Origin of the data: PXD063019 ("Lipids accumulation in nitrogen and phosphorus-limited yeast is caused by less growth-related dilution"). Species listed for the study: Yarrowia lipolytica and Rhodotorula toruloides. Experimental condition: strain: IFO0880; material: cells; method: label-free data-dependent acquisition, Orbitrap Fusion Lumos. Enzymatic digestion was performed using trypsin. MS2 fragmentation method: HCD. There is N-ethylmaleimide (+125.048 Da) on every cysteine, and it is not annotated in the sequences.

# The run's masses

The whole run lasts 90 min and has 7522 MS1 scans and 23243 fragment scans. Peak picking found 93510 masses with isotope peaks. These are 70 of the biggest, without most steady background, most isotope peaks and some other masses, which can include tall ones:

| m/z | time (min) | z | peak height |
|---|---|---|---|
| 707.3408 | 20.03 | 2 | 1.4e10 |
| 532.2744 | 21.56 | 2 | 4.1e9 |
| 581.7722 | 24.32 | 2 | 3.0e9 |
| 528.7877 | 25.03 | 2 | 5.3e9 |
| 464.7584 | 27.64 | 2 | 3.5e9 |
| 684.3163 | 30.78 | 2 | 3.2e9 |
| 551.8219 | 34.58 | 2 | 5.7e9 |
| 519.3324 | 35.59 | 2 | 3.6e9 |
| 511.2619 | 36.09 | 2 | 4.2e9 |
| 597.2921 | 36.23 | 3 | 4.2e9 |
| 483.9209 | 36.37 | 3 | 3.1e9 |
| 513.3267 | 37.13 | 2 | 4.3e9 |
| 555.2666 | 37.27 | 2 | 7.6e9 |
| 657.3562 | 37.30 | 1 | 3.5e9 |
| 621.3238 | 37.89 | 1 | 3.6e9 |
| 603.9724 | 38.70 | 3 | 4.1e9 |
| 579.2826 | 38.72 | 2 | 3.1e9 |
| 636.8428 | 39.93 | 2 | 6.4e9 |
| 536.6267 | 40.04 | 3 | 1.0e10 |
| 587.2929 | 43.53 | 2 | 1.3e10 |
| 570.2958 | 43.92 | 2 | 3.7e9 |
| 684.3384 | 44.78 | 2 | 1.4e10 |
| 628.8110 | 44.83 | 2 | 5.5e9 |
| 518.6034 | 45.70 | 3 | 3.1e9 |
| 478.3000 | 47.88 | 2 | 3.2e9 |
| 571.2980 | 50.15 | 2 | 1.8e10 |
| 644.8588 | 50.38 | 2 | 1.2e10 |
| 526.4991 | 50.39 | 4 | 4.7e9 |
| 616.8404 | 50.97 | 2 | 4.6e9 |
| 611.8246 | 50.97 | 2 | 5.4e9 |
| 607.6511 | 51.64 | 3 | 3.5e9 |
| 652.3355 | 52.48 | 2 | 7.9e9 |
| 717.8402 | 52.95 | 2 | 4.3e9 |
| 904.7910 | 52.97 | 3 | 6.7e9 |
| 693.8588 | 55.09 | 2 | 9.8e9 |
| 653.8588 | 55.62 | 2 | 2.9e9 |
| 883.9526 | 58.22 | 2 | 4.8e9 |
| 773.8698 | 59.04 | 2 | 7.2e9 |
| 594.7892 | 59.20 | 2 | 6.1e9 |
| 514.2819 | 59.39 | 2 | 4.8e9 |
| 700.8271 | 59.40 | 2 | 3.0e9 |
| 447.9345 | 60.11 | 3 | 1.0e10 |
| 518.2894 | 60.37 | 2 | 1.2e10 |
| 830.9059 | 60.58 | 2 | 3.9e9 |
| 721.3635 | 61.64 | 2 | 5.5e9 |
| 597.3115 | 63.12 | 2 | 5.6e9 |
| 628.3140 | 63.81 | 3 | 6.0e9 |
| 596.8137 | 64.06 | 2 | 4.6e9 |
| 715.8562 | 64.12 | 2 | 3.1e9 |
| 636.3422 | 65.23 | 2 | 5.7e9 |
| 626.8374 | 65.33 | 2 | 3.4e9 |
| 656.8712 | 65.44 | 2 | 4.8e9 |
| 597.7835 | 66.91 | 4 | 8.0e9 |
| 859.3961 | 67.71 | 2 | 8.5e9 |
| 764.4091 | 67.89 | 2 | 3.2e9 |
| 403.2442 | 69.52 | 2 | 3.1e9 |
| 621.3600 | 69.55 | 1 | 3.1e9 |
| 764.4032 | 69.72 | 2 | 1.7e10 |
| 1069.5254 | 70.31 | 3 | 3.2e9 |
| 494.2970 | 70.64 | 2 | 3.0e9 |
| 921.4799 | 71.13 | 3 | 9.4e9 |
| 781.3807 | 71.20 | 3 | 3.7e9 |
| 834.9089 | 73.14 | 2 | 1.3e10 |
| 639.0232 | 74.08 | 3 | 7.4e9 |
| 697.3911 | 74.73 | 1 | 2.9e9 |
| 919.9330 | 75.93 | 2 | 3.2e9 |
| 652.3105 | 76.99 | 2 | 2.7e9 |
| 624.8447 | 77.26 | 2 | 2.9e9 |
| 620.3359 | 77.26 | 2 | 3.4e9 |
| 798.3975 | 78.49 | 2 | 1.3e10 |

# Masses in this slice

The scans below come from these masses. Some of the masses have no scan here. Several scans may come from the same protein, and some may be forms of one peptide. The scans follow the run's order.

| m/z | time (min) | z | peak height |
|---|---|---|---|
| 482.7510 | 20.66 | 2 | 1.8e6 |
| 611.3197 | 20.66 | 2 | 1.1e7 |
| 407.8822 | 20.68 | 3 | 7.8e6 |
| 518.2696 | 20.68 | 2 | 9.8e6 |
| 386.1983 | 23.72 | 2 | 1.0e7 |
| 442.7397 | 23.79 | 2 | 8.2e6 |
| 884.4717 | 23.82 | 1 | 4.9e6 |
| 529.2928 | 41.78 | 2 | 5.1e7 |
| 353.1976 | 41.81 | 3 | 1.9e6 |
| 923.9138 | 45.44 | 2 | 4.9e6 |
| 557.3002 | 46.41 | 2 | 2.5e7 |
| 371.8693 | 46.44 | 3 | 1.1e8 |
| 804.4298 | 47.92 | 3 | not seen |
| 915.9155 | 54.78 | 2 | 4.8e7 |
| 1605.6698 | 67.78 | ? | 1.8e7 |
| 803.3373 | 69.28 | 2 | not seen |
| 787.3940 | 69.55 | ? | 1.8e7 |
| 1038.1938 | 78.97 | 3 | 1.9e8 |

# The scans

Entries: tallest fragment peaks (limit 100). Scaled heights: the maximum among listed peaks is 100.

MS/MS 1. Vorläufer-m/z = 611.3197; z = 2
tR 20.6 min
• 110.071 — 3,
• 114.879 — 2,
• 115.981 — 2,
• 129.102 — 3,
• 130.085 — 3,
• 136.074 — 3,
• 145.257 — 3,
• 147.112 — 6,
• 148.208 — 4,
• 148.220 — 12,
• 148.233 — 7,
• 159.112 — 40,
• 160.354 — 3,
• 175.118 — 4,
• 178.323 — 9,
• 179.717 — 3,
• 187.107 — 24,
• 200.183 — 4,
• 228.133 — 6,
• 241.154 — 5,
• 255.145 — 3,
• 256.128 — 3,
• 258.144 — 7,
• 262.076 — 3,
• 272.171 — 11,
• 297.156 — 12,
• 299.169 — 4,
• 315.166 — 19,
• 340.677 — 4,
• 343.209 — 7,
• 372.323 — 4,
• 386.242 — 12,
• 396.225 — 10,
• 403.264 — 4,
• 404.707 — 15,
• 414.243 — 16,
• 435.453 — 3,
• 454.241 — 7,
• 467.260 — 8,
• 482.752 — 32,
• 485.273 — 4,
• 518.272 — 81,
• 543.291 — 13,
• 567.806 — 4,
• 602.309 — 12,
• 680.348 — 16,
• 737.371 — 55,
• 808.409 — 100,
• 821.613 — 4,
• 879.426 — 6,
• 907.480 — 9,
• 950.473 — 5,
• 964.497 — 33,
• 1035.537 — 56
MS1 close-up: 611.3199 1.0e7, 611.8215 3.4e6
Proposed peptides: {"SVAGVAGHEAAPR": 0.99}
From: Uncharacterized protein (AAT19DRAFT_16842, A0A2T0A4H2)
Assigned peaks: {"175.118": "y1", "272.171": "y2", "343.209": "y3", "414.243": "y4", "543.291": "y5", "680.348": "y6", "340.677": "y6^2", "737.371": "y7", "907.480": "y9", "454.241": "y9^2", "964.497": "y10", "482.752": "y10^2", "1035.537": "y11", "518.272": "y11^2", "567.806": "y12^2", "187.107": "b2", "258.144": "b3", "315.166": "b4", "485.273": "b6", "808.409": "b9", "404.707": "b9^2", "879.426": "b10", "950.473": "b11", "255.145": "y2-17", "297.156": "b4-18", "396.225": "b5-18", "467.260": "b6-18", "159.112": "a2", "602.309": "p-18^2", "228.133": "int VAG", "110.071": "imm. H"}

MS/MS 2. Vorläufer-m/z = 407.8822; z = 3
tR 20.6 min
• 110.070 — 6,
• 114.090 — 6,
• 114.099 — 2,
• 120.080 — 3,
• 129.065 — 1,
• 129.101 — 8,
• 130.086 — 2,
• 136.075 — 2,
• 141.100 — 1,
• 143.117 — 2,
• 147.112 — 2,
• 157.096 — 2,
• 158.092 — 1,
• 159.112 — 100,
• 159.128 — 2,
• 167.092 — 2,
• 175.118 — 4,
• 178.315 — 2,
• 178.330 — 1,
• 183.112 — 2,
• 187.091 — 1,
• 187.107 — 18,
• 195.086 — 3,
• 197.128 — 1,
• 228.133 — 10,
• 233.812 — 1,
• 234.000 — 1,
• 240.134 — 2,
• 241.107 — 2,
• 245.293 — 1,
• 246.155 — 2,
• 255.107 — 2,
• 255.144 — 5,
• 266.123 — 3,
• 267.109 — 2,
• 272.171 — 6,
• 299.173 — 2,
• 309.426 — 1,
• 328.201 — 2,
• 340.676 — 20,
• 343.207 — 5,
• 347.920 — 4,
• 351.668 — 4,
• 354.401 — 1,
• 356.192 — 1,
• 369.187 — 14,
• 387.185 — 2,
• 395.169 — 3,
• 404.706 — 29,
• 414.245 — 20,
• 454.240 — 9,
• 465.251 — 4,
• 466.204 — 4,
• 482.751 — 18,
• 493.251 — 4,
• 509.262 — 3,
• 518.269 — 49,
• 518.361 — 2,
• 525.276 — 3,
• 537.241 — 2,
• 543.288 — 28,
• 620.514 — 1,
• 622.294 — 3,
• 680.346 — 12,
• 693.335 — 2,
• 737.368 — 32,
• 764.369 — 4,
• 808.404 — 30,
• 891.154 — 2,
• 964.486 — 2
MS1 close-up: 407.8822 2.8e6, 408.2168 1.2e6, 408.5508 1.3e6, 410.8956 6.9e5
The same neutral mass as scan 1, at another charge and at about the same time. The peaks in common include that scan's y5, y6, y6^2, y7, y9^2, y10, y10^2 and y11^2.
Proposed peptides: {"SVAGVAGHEAAPR": 0.99}
From: Uncharacterized protein (AAT19DRAFT_16842, A0A2T0A4H2)
Assigned peaks: {"175.118": "y1", "272.171": "y2", "343.207": "y3", "414.245": "y4", "543.288": "y5", "680.346": "y6", "340.676": "y6^2", "737.368": "y7", "369.187": "y7^2", "454.240": "y9^2", "964.486": "y10", "482.751": "y10^2", "518.269": "y11^2", "187.107": "b2", "158.092": "y1-17", "255.144": "y2-17", "525.276": "y5-18", "509.262": "y11-18^2", "240.134": "b3-18", "159.112": "a2", "129.065": "int AG", "129.101": "int GV-28", "157.096": "int GV", "167.092": "int GH-28", "195.086": "int GH", "228.133": "int VAG", "266.123": "int AGH", "267.109": "int HE", "299.173": "int AGVA", "395.169": "int AGHE", "110.070": "imm. H"}

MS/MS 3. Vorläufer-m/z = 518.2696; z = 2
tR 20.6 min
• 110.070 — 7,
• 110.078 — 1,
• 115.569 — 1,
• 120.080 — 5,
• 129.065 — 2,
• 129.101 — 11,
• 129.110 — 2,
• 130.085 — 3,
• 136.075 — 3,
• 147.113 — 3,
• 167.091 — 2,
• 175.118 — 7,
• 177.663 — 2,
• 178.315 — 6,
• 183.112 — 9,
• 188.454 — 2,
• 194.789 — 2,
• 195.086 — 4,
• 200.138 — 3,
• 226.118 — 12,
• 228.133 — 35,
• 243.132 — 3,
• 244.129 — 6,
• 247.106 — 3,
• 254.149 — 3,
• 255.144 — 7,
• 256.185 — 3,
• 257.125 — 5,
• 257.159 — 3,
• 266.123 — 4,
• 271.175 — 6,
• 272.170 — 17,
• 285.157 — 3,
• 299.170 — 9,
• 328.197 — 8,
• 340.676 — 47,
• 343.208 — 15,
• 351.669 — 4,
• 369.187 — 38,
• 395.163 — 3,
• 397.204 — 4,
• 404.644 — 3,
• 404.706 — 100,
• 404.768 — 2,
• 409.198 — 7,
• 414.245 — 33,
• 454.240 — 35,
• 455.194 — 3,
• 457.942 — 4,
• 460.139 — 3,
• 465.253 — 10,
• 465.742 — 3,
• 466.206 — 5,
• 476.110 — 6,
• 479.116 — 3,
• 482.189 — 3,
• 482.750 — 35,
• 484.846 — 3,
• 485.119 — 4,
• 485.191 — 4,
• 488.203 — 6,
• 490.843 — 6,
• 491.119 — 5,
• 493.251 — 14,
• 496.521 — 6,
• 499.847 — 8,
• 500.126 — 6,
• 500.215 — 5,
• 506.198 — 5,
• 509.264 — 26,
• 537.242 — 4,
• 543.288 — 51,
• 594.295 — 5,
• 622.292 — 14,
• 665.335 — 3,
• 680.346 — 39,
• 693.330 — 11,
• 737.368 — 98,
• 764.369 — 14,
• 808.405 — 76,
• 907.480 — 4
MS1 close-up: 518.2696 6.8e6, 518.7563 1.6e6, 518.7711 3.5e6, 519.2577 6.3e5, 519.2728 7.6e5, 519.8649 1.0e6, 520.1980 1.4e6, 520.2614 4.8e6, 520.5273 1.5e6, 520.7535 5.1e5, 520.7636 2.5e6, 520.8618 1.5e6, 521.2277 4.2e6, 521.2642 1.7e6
Against scan 2, the neutral mass is about 186.10 Da lighter. The two peak together, so the shorter may have broken off the longer in the ion source. Recurring here: scan 2's y4, y5, y6, y6^2, y7, y7^2, y9^2 and y10^2.
Proposed peptides: {"AGVAGHEAAPR": 0.99}
From: Uncharacterized protein (AAT19DRAFT_16842, A0A2T0A4H2)
Assigned peaks: {"175.118": "y1", "272.170": "y2", "343.208": "y3", "414.245": "y4", "543.288": "y5", "680.346": "y6", "340.676": "y6^2", "737.368": "y7", "369.187": "y7^2", "808.405": "y8", "404.706": "y8^2", "907.480": "y9", "454.240": "y9^2", "482.750": "y10^2", "129.065": "b2", "228.133": "b3", "299.170": "b4", "493.251": "b6", "622.292": "b7", "693.330": "b8", "764.369": "b9", "255.144": "y2-17", "200.138": "a3", "271.175": "a4", "465.253": "a6", "594.295": "a7", "665.335": "a8", "509.264": "p-18^2", "167.091": "int GH-28", "195.086": "int GH", "266.123": "int AGH", "285.157": "int GVAG", "110.070": "imm. H"}

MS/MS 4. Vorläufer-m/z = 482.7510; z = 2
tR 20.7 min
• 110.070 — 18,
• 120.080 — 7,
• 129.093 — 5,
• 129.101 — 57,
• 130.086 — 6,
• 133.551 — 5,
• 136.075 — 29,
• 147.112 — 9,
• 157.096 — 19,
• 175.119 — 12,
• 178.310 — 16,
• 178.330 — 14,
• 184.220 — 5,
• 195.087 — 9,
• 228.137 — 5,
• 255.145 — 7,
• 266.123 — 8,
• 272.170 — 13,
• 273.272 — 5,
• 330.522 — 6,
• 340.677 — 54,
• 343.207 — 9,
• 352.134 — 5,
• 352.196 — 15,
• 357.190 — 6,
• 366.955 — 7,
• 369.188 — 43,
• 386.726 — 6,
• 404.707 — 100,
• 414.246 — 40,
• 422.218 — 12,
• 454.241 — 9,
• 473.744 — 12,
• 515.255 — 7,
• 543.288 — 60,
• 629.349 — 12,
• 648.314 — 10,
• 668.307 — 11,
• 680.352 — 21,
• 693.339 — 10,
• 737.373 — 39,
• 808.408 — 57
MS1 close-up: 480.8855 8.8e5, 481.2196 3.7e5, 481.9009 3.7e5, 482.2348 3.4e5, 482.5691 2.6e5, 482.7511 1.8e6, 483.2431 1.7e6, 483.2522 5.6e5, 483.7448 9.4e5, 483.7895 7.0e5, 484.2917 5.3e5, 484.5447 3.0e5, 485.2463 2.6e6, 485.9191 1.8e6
Against scan 3, this peptide measures about 71.04 Da lighter. The two peak together, so the shorter may have broken off the longer in the ion source. The peaks in common include that scan's y5, y6, y6^2, y7, y7^2, y8, y8^2 and y9^2. Moved by the same mass: scan 3's b3 to 157.096 (b2 here), b4 to 228.137 (b3 here), b6 to 422.218 (b5 here), b9 to 693.339 (b8 here).
Proposed peptides: {"GVAGHEAAPR": 0.99}
From: Uncharacterized protein (AAT19DRAFT_16842, A0A2T0A4H2)
Assigned peaks: {"175.119": "y1", "272.170": "y2", "343.207": "y3", "414.246": "y4", "543.288": "y5", "680.352": "y6", "340.677": "y6^2", "737.373": "y7", "369.188": "y7^2", "808.408": "y8", "404.707": "y8^2", "454.241": "y9^2", "157.096": "b2", "228.137": "b3", "422.218": "b5", "693.339": "b8", "255.145": "y2-17", "129.101": "a2", "473.744": "p-18^2", "195.087": "int GH", "266.123": "int AGH", "110.070": "imm. H"}

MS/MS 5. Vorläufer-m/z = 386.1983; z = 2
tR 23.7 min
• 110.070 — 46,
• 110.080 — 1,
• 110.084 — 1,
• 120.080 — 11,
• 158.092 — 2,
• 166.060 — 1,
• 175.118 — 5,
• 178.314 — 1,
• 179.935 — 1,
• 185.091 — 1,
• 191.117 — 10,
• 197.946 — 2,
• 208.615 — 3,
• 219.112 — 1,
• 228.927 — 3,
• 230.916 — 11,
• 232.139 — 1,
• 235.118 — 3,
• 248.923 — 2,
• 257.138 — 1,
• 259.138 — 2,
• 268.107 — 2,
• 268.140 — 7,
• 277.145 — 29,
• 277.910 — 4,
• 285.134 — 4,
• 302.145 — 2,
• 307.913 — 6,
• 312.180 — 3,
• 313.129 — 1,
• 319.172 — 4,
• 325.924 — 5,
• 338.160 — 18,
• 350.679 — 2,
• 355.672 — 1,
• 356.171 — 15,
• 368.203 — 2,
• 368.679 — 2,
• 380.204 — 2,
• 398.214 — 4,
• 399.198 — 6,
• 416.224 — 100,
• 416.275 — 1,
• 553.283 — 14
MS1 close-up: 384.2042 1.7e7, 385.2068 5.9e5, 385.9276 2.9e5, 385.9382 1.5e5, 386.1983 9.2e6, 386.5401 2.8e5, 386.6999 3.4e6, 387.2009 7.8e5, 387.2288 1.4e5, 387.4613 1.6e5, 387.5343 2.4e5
Proposed peptides: {"AFHPSGR": 0.99}
From: U4/U6 snRNP-specific spliceosomal protein (AAT19DRAFT_11524, A0A2S9ZX13)
Assigned peaks: {"175.118": "y1", "232.139": "y2", "319.172": "y3", "416.224": "y4", "208.615": "y4^2", "553.283": "y5", "277.145": "y5^2", "350.679": "y6^2", "219.112": "b2", "356.171": "b3", "158.092": "y1-17", "302.145": "y3-17", "398.214": "y4-18", "399.198": "y4-17", "268.140": "y5-18^2", "338.160": "b3-18", "191.117": "a2", "185.091": "int PS", "235.118": "int HP", "257.138": "int FH-28", "285.134": "int FH", "110.070": "imm. H", "120.080": "imm. F"}

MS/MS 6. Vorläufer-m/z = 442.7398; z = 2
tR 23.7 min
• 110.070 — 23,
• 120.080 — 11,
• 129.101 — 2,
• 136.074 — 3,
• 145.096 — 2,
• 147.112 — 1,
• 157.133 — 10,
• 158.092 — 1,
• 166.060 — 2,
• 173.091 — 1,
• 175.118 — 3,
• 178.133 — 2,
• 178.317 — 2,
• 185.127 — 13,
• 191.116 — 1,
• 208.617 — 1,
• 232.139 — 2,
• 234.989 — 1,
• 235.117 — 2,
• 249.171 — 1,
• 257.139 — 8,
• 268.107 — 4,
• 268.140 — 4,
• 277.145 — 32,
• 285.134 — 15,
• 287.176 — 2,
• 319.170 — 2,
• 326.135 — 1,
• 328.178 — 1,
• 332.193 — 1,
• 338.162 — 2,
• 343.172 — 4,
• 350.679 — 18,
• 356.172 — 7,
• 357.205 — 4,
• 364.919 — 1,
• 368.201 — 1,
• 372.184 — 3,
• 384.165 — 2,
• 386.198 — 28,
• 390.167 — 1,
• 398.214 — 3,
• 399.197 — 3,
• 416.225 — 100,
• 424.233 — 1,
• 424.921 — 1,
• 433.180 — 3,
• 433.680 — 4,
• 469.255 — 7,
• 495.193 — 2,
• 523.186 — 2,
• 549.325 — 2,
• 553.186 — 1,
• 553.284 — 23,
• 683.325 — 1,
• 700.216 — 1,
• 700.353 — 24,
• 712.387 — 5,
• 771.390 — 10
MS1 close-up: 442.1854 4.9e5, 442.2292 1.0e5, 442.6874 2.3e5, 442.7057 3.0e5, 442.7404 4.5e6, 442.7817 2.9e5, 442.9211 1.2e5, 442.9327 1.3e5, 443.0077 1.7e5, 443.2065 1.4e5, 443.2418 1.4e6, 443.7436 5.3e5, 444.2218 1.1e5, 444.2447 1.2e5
Relative to scan 5, this peptide measures about 113.08 Da heavier. Recurring here: that scan's y1, y2, y3, y4, y4^2, y5, y5^2 and y6^2. Moved by the same mass: that scan's b2 to 332.193 (b3 here), b3 to 469.255 (b4 here).
Proposed peptides: {"IAFHPSGR": 0.99}
From: U4/U6 snRNP-specific spliceosomal protein (AAT19DRAFT_11524, A0A2S9ZX13)
Assigned peaks: {"175.118": "y1", "232.139": "y2", "319.170": "y3", "416.225": "y4", "208.617": "y4^2", "553.284": "y5", "277.145": "y5^2", "700.353": "y6", "350.679": "y6^2", "771.390": "y7", "386.198": "y7^2", "185.127": "b2", "332.193": "b3", "469.255": "b4", "158.092": "y1-17", "398.214": "y4-18", "399.197": "y4-17", "268.140": "y5-18^2", "683.325": "y6-17", "157.133": "a2", "235.117": "int HP", "257.139": "int FH-28", "285.134": "int FH", "356.172": "int AFH", "110.070": "imm. H", "120.080": "imm. F"}

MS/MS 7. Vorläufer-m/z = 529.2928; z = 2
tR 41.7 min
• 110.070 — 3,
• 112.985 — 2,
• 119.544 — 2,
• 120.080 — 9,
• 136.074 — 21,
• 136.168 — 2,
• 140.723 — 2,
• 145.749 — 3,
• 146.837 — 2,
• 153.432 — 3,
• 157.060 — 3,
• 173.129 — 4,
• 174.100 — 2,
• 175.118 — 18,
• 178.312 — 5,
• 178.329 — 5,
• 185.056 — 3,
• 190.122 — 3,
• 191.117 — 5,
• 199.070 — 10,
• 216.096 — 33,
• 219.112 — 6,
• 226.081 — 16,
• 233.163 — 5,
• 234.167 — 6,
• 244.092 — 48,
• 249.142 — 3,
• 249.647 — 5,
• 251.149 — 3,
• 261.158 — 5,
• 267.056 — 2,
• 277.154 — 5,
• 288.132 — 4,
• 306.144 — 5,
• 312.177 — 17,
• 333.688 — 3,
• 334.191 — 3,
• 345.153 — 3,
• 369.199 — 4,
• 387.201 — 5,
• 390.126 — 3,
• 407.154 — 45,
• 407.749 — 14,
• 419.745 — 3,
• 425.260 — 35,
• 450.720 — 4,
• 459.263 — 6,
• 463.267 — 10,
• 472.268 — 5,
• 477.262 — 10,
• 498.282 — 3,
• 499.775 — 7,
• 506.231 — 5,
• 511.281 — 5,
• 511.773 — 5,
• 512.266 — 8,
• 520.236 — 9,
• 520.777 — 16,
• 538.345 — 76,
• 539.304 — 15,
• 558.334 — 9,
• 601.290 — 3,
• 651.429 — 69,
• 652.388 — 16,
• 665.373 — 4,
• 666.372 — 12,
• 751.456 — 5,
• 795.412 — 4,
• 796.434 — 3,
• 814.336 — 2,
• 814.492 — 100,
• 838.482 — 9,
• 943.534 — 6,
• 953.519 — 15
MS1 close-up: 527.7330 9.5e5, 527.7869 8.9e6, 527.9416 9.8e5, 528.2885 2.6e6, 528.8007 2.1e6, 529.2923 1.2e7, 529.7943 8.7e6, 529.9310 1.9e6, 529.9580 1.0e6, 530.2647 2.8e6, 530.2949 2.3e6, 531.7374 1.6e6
Proposed peptides: {"NEYILLHR": 0.99}
From: DNA polymerase (FGENESH: predicted gene_1.226, A0A0K3C7E2)
Assigned peaks: {"175.118": "y1", "312.177": "y2", "425.260": "y3", "538.345": "y4", "651.429": "y5", "814.492": "y6", "407.749": "y6^2", "943.534": "y7", "472.268": "y7^2", "244.092": "b2", "407.154": "b3", "520.236": "b4", "463.267": "y7-18^2", "226.081": "b2-18", "390.126": "b3-17", "216.096": "a2", "520.777": "p-17^2", "251.149": "int LH", "277.154": "int YI", "110.070": "imm. H", "136.074": "imm. Y"}

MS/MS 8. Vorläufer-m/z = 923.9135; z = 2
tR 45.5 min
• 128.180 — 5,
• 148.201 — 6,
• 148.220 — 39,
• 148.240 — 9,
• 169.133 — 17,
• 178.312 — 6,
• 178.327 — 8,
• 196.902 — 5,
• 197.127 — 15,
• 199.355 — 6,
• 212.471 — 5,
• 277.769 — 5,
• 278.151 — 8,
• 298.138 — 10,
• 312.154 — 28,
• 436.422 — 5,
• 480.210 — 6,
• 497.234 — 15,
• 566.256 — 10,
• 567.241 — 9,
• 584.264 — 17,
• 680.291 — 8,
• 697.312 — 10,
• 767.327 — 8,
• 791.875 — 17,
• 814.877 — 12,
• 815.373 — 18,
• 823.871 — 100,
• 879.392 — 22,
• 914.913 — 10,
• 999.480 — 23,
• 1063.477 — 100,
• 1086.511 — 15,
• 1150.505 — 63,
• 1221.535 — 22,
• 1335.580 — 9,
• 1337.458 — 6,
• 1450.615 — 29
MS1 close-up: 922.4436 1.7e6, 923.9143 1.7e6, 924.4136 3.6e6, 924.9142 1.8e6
Proposed peptides: {"AEPVDNASPSPM(ox)LEDMK": 0.90}
From: DNA polymerase (FGENESH: predicted gene_1.226, A0A0K3C7E2)
Assigned peaks: {"278.151": "y2", "879.392": "y7", "1063.477": "y9", "1150.505": "y10", "1221.535": "y11", "1335.580": "y12", "1450.615": "y13", "823.871": "y15^2", "298.138": "b3", "697.312": "b7", "999.480": "y9-64", "1086.511": "y10-64", "567.241": "y10-17^2", "791.875": "y15-64^2", "814.877": "y15-18^2", "680.291": "b7-17", "767.327": "b8-17", "914.913": "p-18^2", "169.133": "int PV-28", "197.127": "int PV", "312.154": "int PVD", "497.234": "int PVDNA", "584.264": "int PVDNAS", "815.373": "y15-18^2 M+1"}

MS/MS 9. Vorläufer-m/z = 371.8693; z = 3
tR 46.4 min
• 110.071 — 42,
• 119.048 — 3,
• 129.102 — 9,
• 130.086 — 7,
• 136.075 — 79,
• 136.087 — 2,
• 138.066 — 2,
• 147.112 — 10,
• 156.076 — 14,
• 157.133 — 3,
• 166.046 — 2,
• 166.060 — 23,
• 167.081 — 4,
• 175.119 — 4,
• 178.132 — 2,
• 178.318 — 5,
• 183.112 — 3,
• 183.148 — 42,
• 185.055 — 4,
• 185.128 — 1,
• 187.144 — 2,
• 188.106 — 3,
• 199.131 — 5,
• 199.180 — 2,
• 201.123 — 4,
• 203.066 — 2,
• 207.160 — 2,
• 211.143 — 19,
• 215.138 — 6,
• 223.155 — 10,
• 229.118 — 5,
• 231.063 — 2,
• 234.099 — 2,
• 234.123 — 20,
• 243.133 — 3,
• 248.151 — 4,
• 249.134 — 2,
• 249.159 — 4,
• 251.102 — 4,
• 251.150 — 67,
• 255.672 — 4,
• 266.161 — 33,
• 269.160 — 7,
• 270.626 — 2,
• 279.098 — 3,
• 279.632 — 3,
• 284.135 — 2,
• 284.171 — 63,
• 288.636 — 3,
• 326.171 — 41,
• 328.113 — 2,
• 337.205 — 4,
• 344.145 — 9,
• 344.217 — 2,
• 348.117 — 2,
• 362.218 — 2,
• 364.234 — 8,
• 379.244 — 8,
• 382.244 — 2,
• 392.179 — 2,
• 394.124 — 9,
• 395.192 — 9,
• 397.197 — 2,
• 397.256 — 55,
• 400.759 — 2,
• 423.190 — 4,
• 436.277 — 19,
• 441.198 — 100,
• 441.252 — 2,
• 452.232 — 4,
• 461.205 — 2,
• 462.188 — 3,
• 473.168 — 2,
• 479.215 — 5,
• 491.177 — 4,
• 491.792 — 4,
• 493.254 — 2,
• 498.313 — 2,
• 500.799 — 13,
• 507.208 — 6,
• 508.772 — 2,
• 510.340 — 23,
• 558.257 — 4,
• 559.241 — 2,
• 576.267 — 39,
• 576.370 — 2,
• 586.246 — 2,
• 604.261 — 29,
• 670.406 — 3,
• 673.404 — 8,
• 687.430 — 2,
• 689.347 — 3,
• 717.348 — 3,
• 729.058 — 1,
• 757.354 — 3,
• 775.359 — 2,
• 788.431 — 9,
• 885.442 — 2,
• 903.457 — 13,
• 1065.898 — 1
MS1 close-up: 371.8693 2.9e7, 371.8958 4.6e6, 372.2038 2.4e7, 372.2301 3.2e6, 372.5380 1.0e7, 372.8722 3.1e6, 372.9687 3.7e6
Proposed peptides: {"PLDDYIIHK": 0.99}
From: DNA polymerase (FGENESH: predicted gene_1.226, A0A0K3C7E2)
Assigned peaks: {"147.112": "y1", "284.171": "y2", "397.256": "y3", "199.131": "y3^2", "510.340": "y4", "255.672": "y4^2", "673.404": "y5", "337.205": "y5^2", "788.431": "y6", "903.457": "y7", "452.232": "y7^2", "508.772": "y8^2", "211.143": "b2", "326.171": "b3", "441.198": "b4", "604.261": "b5", "717.348": "b6", "129.102": "y1-18", "130.086": "y1-17", "266.161": "y2-18", "379.244": "y3-18", "885.442": "y7-18", "423.190": "b4-18", "586.246": "b5-18", "183.148": "a2", "576.267": "a5", "689.347": "a6", "201.123": "int LD-28", "203.066": "int DD-28", "223.155": "int IH-28", "229.118": "int LD", "231.063": "int DD", "251.102": "int DY-28", "251.150": "int IH", "279.098": "int DY", "344.145": "int LDD", "364.234": "int IIH", "392.179": "int DYI", "394.124": "int DDY", "507.208": "int LDDY", "110.071": "imm. H", "136.075": "imm. Y"}

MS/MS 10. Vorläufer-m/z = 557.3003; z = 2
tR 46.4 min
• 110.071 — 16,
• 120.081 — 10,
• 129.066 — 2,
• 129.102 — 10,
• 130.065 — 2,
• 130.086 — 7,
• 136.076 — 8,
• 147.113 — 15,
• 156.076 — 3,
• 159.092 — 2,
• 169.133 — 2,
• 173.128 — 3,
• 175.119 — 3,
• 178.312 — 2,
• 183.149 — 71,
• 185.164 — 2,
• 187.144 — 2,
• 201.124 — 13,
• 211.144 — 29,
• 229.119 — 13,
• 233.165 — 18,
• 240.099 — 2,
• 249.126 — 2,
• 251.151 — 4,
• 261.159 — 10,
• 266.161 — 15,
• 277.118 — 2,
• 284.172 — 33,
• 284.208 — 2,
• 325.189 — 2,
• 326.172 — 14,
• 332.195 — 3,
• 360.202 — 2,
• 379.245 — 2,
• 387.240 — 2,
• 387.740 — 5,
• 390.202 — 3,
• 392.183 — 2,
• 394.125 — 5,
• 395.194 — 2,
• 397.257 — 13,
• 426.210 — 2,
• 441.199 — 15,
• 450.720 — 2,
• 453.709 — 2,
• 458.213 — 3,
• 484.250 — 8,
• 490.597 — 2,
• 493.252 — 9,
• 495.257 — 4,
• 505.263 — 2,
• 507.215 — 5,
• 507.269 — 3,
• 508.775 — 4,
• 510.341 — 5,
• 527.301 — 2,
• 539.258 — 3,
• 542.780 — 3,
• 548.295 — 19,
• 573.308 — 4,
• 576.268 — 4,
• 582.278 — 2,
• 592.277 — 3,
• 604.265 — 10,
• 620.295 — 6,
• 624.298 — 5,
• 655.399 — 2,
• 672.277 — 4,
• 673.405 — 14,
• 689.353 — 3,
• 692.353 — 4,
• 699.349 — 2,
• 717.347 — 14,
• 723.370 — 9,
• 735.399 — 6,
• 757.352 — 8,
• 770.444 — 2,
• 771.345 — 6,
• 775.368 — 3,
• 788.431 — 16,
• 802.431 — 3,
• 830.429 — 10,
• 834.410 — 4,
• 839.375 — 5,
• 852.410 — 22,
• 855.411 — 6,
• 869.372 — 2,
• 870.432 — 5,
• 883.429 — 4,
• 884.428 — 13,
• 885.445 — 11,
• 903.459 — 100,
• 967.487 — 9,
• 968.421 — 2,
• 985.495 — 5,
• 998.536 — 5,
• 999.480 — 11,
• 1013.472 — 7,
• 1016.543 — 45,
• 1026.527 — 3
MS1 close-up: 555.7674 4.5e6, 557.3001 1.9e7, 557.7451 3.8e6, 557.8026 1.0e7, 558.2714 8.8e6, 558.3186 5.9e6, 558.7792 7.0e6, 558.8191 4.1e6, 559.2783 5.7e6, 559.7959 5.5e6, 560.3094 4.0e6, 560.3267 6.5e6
Same neutral mass as scan 9, in a different charge state and at about the same time. Recurring here: that scan's y1, y2, y3, y4, y5, y6, y7 and y8^2.
Proposed peptides: {"PLDDYIIHK": 0.99}
From: DNA polymerase (FGENESH: predicted gene_1.226, A0A0K3C7E2)
Assigned peaks: {"147.113": "y1", "284.172": "y2", "397.257": "y3", "510.341": "y4", "673.405": "y5", "788.431": "y6", "903.459": "y7", "1016.543": "y8", "508.775": "y8^2", "211.144": "b2", "326.172": "b3", "441.199": "b4", "604.265": "b5", "717.347": "b6", "830.429": "b7", "967.487": "b8", "484.250": "b8^2", "129.102": "y1-18", "130.086": "y1-17", "266.161": "y2-18", "379.245": "y3-18", "885.445": "y7-18", "998.536": "y8-18", "183.149": "a2", "576.268": "a5", "689.353": "a6", "802.431": "a7", "548.295": "p-18^2", "201.124": "int LD-28", "229.119": "int LD", "251.151": "int IH", "392.183": "int DYI", "394.125": "int DDY", "505.263": "int DYII", "527.301": "int YIIH", "110.071": "imm. H", "136.076": "imm. Y"}

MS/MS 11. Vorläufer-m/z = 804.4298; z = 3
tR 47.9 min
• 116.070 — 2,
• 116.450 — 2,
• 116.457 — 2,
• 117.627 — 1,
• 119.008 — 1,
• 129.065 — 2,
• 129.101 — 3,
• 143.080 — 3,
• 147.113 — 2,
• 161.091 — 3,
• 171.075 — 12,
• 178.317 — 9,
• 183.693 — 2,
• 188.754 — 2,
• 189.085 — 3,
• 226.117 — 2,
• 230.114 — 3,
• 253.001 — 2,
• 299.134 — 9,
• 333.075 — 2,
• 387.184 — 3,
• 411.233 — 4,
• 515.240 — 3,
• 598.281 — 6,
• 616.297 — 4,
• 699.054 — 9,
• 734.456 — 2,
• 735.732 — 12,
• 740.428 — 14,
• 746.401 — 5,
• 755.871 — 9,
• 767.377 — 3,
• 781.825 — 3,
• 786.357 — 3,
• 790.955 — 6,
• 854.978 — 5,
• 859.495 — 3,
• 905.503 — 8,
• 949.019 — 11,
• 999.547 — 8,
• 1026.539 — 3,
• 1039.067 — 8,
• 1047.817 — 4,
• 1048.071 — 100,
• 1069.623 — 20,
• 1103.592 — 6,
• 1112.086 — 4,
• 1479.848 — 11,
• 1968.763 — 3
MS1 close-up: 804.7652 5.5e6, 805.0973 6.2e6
Proposed peptides: {"STQPTSTQTPANKPIISLAAQEK": 0.99}
From: Uncharacterized protein (AAT19DRAFT_16842, A0A2T0A4H2)
Assigned peaks: {"147.113": "y1", "746.401": "y7", "859.495": "y8", "1069.623": "y10", "1479.848": "y14", "740.428": "y14^2", "790.955": "y15^2", "854.978": "y16^2", "905.503": "y17^2", "949.019": "y18^2", "999.547": "y19^2", "1048.071": "y20^2", "699.054": "y20^3", "1112.086": "y21^2", "189.085": "b2", "515.240": "b5", "129.101": "y1-18", "387.184": "y3-17", "1039.067": "y20-18^2", "1103.592": "y21-17^2", "171.075": "b2-18", "299.134": "b3-18", "161.091": "a2", "143.080": "int AA", "226.117": "int QP", "230.114": "int TQ", "411.233": "int PANK"}

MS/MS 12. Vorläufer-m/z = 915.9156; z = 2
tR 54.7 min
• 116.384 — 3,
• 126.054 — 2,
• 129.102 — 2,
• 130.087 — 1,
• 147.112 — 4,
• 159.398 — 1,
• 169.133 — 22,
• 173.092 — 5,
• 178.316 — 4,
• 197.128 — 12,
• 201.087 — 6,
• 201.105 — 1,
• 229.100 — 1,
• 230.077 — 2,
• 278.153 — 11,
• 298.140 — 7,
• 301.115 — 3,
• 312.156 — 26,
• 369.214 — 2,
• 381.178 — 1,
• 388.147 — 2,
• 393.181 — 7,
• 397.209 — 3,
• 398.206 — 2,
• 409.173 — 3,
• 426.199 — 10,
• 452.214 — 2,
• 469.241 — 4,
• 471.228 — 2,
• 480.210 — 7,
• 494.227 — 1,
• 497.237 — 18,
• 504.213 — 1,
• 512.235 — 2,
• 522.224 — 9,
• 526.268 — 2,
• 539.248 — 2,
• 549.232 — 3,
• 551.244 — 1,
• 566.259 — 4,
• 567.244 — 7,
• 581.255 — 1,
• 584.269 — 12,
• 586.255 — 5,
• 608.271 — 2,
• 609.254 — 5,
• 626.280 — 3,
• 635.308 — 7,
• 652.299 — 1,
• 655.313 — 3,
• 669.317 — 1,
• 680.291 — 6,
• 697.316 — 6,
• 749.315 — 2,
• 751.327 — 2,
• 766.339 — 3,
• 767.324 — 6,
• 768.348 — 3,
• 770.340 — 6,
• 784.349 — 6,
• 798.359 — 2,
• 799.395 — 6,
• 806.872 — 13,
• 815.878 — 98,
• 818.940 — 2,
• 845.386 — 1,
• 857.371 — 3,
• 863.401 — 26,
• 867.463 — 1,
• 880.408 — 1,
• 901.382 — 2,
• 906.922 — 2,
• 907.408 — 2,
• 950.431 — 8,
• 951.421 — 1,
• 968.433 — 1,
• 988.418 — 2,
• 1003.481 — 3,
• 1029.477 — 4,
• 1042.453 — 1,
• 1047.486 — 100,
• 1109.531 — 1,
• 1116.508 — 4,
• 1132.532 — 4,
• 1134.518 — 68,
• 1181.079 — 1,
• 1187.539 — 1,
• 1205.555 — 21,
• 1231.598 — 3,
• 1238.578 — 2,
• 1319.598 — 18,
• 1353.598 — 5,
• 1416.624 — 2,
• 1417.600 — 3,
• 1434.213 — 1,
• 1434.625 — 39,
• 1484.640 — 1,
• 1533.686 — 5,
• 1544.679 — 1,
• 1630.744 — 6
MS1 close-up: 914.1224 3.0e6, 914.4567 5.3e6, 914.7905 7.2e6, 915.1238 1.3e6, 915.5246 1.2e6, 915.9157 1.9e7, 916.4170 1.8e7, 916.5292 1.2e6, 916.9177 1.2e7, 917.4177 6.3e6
Compared with scan 8, this peptide measures about 16.00 Da lighter. Recurring here: that scan's b3, b7 and y2. Moved by the same mass: scan 8's y7 to 863.401, y9 to 1047.486, y10 to 1134.518, y11 to 1205.555, y12 to 1319.598.
Proposed peptides: {"AEPVDNASPSPMLEDMK": 0.99}
From: DNA polymerase (FGENESH: predicted gene_1.226, A0A0K3C7E2)
Assigned peaks: {"147.112": "y1", "278.153": "y2", "393.181": "y3", "522.224": "y4", "635.308": "y5", "863.401": "y7", "950.431": "y8", "1047.486": "y9", "1134.518": "y10", "1205.555": "y11", "1319.598": "y12", "1434.625": "y13", "1533.686": "y14", "1630.744": "y15", "815.878": "y15^2", "201.087": "b2", "298.140": "b3", "397.209": "b4", "512.235": "b5", "626.280": "b6", "697.316": "b7", "784.349": "b8", "968.433": "b10", "129.102": "y1-18", "130.087": "y1-17", "504.213": "y4-18", "749.315": "y6-17", "845.386": "y7-18", "1029.477": "y9-18", "1116.508": "y10-18", "1187.539": "y11-18", "1416.624": "y13-18", "1417.600": "y13-17", "806.872": "y15-18^2", "494.227": "b5-18", "608.271": "b6-18", "609.254": "b6-17", "680.291": "b7-17", "767.324": "b8-17", "173.092": "a2", "369.214": "a4", "669.317": "a7", "907.408": "p-17^2", "169.133": "int PV-28", "197.128": "int PV", "201.105": "int PM-28", "229.100": "int PM", "230.077": "int DN", "301.115": "int DNA", "312.156": "int PVD", "388.147": "int DNAS", "426.199": "int PVDN", "471.228": "int PMLE", "497.237": "int PVDNA", "526.268": "int PSPML", "584.269": "int PVDNAS", "586.255": "int PMLED", "655.313": "int PSPMLE"}

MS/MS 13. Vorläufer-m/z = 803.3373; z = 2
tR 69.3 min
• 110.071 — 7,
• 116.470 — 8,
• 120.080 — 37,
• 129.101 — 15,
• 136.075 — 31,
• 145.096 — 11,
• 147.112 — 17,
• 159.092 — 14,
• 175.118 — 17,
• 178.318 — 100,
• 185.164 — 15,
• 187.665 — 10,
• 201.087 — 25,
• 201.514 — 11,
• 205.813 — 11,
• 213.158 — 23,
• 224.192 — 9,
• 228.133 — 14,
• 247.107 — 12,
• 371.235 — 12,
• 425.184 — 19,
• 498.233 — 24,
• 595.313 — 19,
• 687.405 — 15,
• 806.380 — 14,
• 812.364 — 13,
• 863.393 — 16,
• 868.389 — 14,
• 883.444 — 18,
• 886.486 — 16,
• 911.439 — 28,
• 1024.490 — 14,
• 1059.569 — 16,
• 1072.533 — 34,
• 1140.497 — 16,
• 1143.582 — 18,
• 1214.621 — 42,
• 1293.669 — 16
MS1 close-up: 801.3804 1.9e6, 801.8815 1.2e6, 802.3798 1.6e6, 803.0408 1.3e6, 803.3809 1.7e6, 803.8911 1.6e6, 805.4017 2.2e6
Proposed peptides: unidentified

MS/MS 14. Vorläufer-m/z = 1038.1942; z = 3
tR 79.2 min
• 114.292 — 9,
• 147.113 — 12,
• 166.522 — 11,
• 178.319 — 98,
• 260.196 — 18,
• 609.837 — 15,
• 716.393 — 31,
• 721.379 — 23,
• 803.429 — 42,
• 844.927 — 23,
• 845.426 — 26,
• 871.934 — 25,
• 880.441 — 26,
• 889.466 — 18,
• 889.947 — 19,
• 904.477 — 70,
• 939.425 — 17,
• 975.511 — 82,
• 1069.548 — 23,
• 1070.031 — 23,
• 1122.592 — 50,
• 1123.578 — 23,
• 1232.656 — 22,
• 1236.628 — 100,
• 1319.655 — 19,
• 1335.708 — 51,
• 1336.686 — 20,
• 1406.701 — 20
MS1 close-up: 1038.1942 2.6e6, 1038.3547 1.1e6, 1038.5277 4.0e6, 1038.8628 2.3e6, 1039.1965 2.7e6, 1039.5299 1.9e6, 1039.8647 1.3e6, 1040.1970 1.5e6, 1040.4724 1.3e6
Proposed peptides: {"IGGVAWHPEATLSQSATAVNFATSGADNVIK": 0.90}
From: U4/U6 snRNP-specific spliceosomal protein (AAT19DRAFT_11524, A0A2S9ZX13)
Assigned peaks: {"147.113": "y1", "260.196": "y2", "716.393": "y7", "803.429": "y8", "904.477": "y9", "975.511": "y10", "1122.592": "y11", "1236.628": "y12", "1335.708": "y13", "1406.701": "y14", "721.379": "b7", "1232.656": "b12", "1319.655": "b13", "1069.548": "b21^2", "844.927": "b17-18^2", "845.426": "b17-17^2", "880.441": "b18-18^2"}

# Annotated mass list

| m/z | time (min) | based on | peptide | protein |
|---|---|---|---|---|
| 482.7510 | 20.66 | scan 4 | GVAGHEAAPR | Uncharacterized protein (A0A2T0A4H2) |
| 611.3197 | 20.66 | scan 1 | SVAGVAGHEAAPR | Uncharacterized protein (A0A2T0A4H2) |
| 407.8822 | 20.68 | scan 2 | SVAGVAGHEAAPR | Uncharacterized protein (A0A2T0A4H2) |
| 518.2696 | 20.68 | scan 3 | AGVAGHEAAPR | Uncharacterized protein (A0A2T0A4H2) |
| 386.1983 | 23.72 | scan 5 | AFHPSGR | U4/U6 snRNP-specific spliceosomal protein (A0A2S9ZX13) |
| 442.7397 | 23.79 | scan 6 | IAFHPSGR | U4/U6 snRNP-specific spliceosomal protein (A0A2S9ZX13) |
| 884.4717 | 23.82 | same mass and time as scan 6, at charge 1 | IAFHPSGR | U4/U6 snRNP-specific spliceosomal protein (A0A2S9ZX13) |
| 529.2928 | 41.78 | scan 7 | NEYILLHR | DNA polymerase (A0A0K3C7E2) |
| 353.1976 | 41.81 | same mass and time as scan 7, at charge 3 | NEYILLHR | DNA polymerase (A0A0K3C7E2) |
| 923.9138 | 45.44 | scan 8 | AEPVDNASPSPM(ox)LEDMK | DNA polymerase (A0A0K3C7E2) |
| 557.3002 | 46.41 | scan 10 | PLDDYIIHK | DNA polymerase (A0A0K3C7E2) |
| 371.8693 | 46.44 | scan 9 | PLDDYIIHK | DNA polymerase (A0A0K3C7E2) |
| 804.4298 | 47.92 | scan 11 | STQPTSTQTPANKPIISLAAQEK | Uncharacterized protein (A0A2T0A4H2) |
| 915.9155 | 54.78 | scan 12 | AEPVDNASPSPMLEDMK | DNA polymerase (A0A0K3C7E2) |
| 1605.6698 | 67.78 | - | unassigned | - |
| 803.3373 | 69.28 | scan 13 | unassigned | - |
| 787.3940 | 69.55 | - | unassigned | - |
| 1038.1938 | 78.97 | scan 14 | IGGVAWHPEATLSQSATAVNFATSGADNVIK | U4/U6 snRNP-specific spliceosomal protein (A0A2S9ZX13) |

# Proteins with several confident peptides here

- Scans 1, 2, 3, 4 and 11: 4 peptides of Uncharacterized protein (AAT19DRAFT_16842, A0A2T0A4H2). These scans cover residues 413-425 and 673-695 of its 919 residues.
- Scans 5, 6 and 14: 3 peptides of U4/U6 snRNP-specific spliceosomal protein (AAT19DRAFT_11524, A0A2S9ZX13). These scans cover residues 224-254 and 277-284 of its 532 residues.
- Scans 7, 8, 9, 10 and 12: 3 peptides of DNA polymerase (FGENESH: predicted gene_1.226, A0A0K3C7E2). These scans cover residues 318-334, 885-892 and 1228-1236 of its 1555 residues.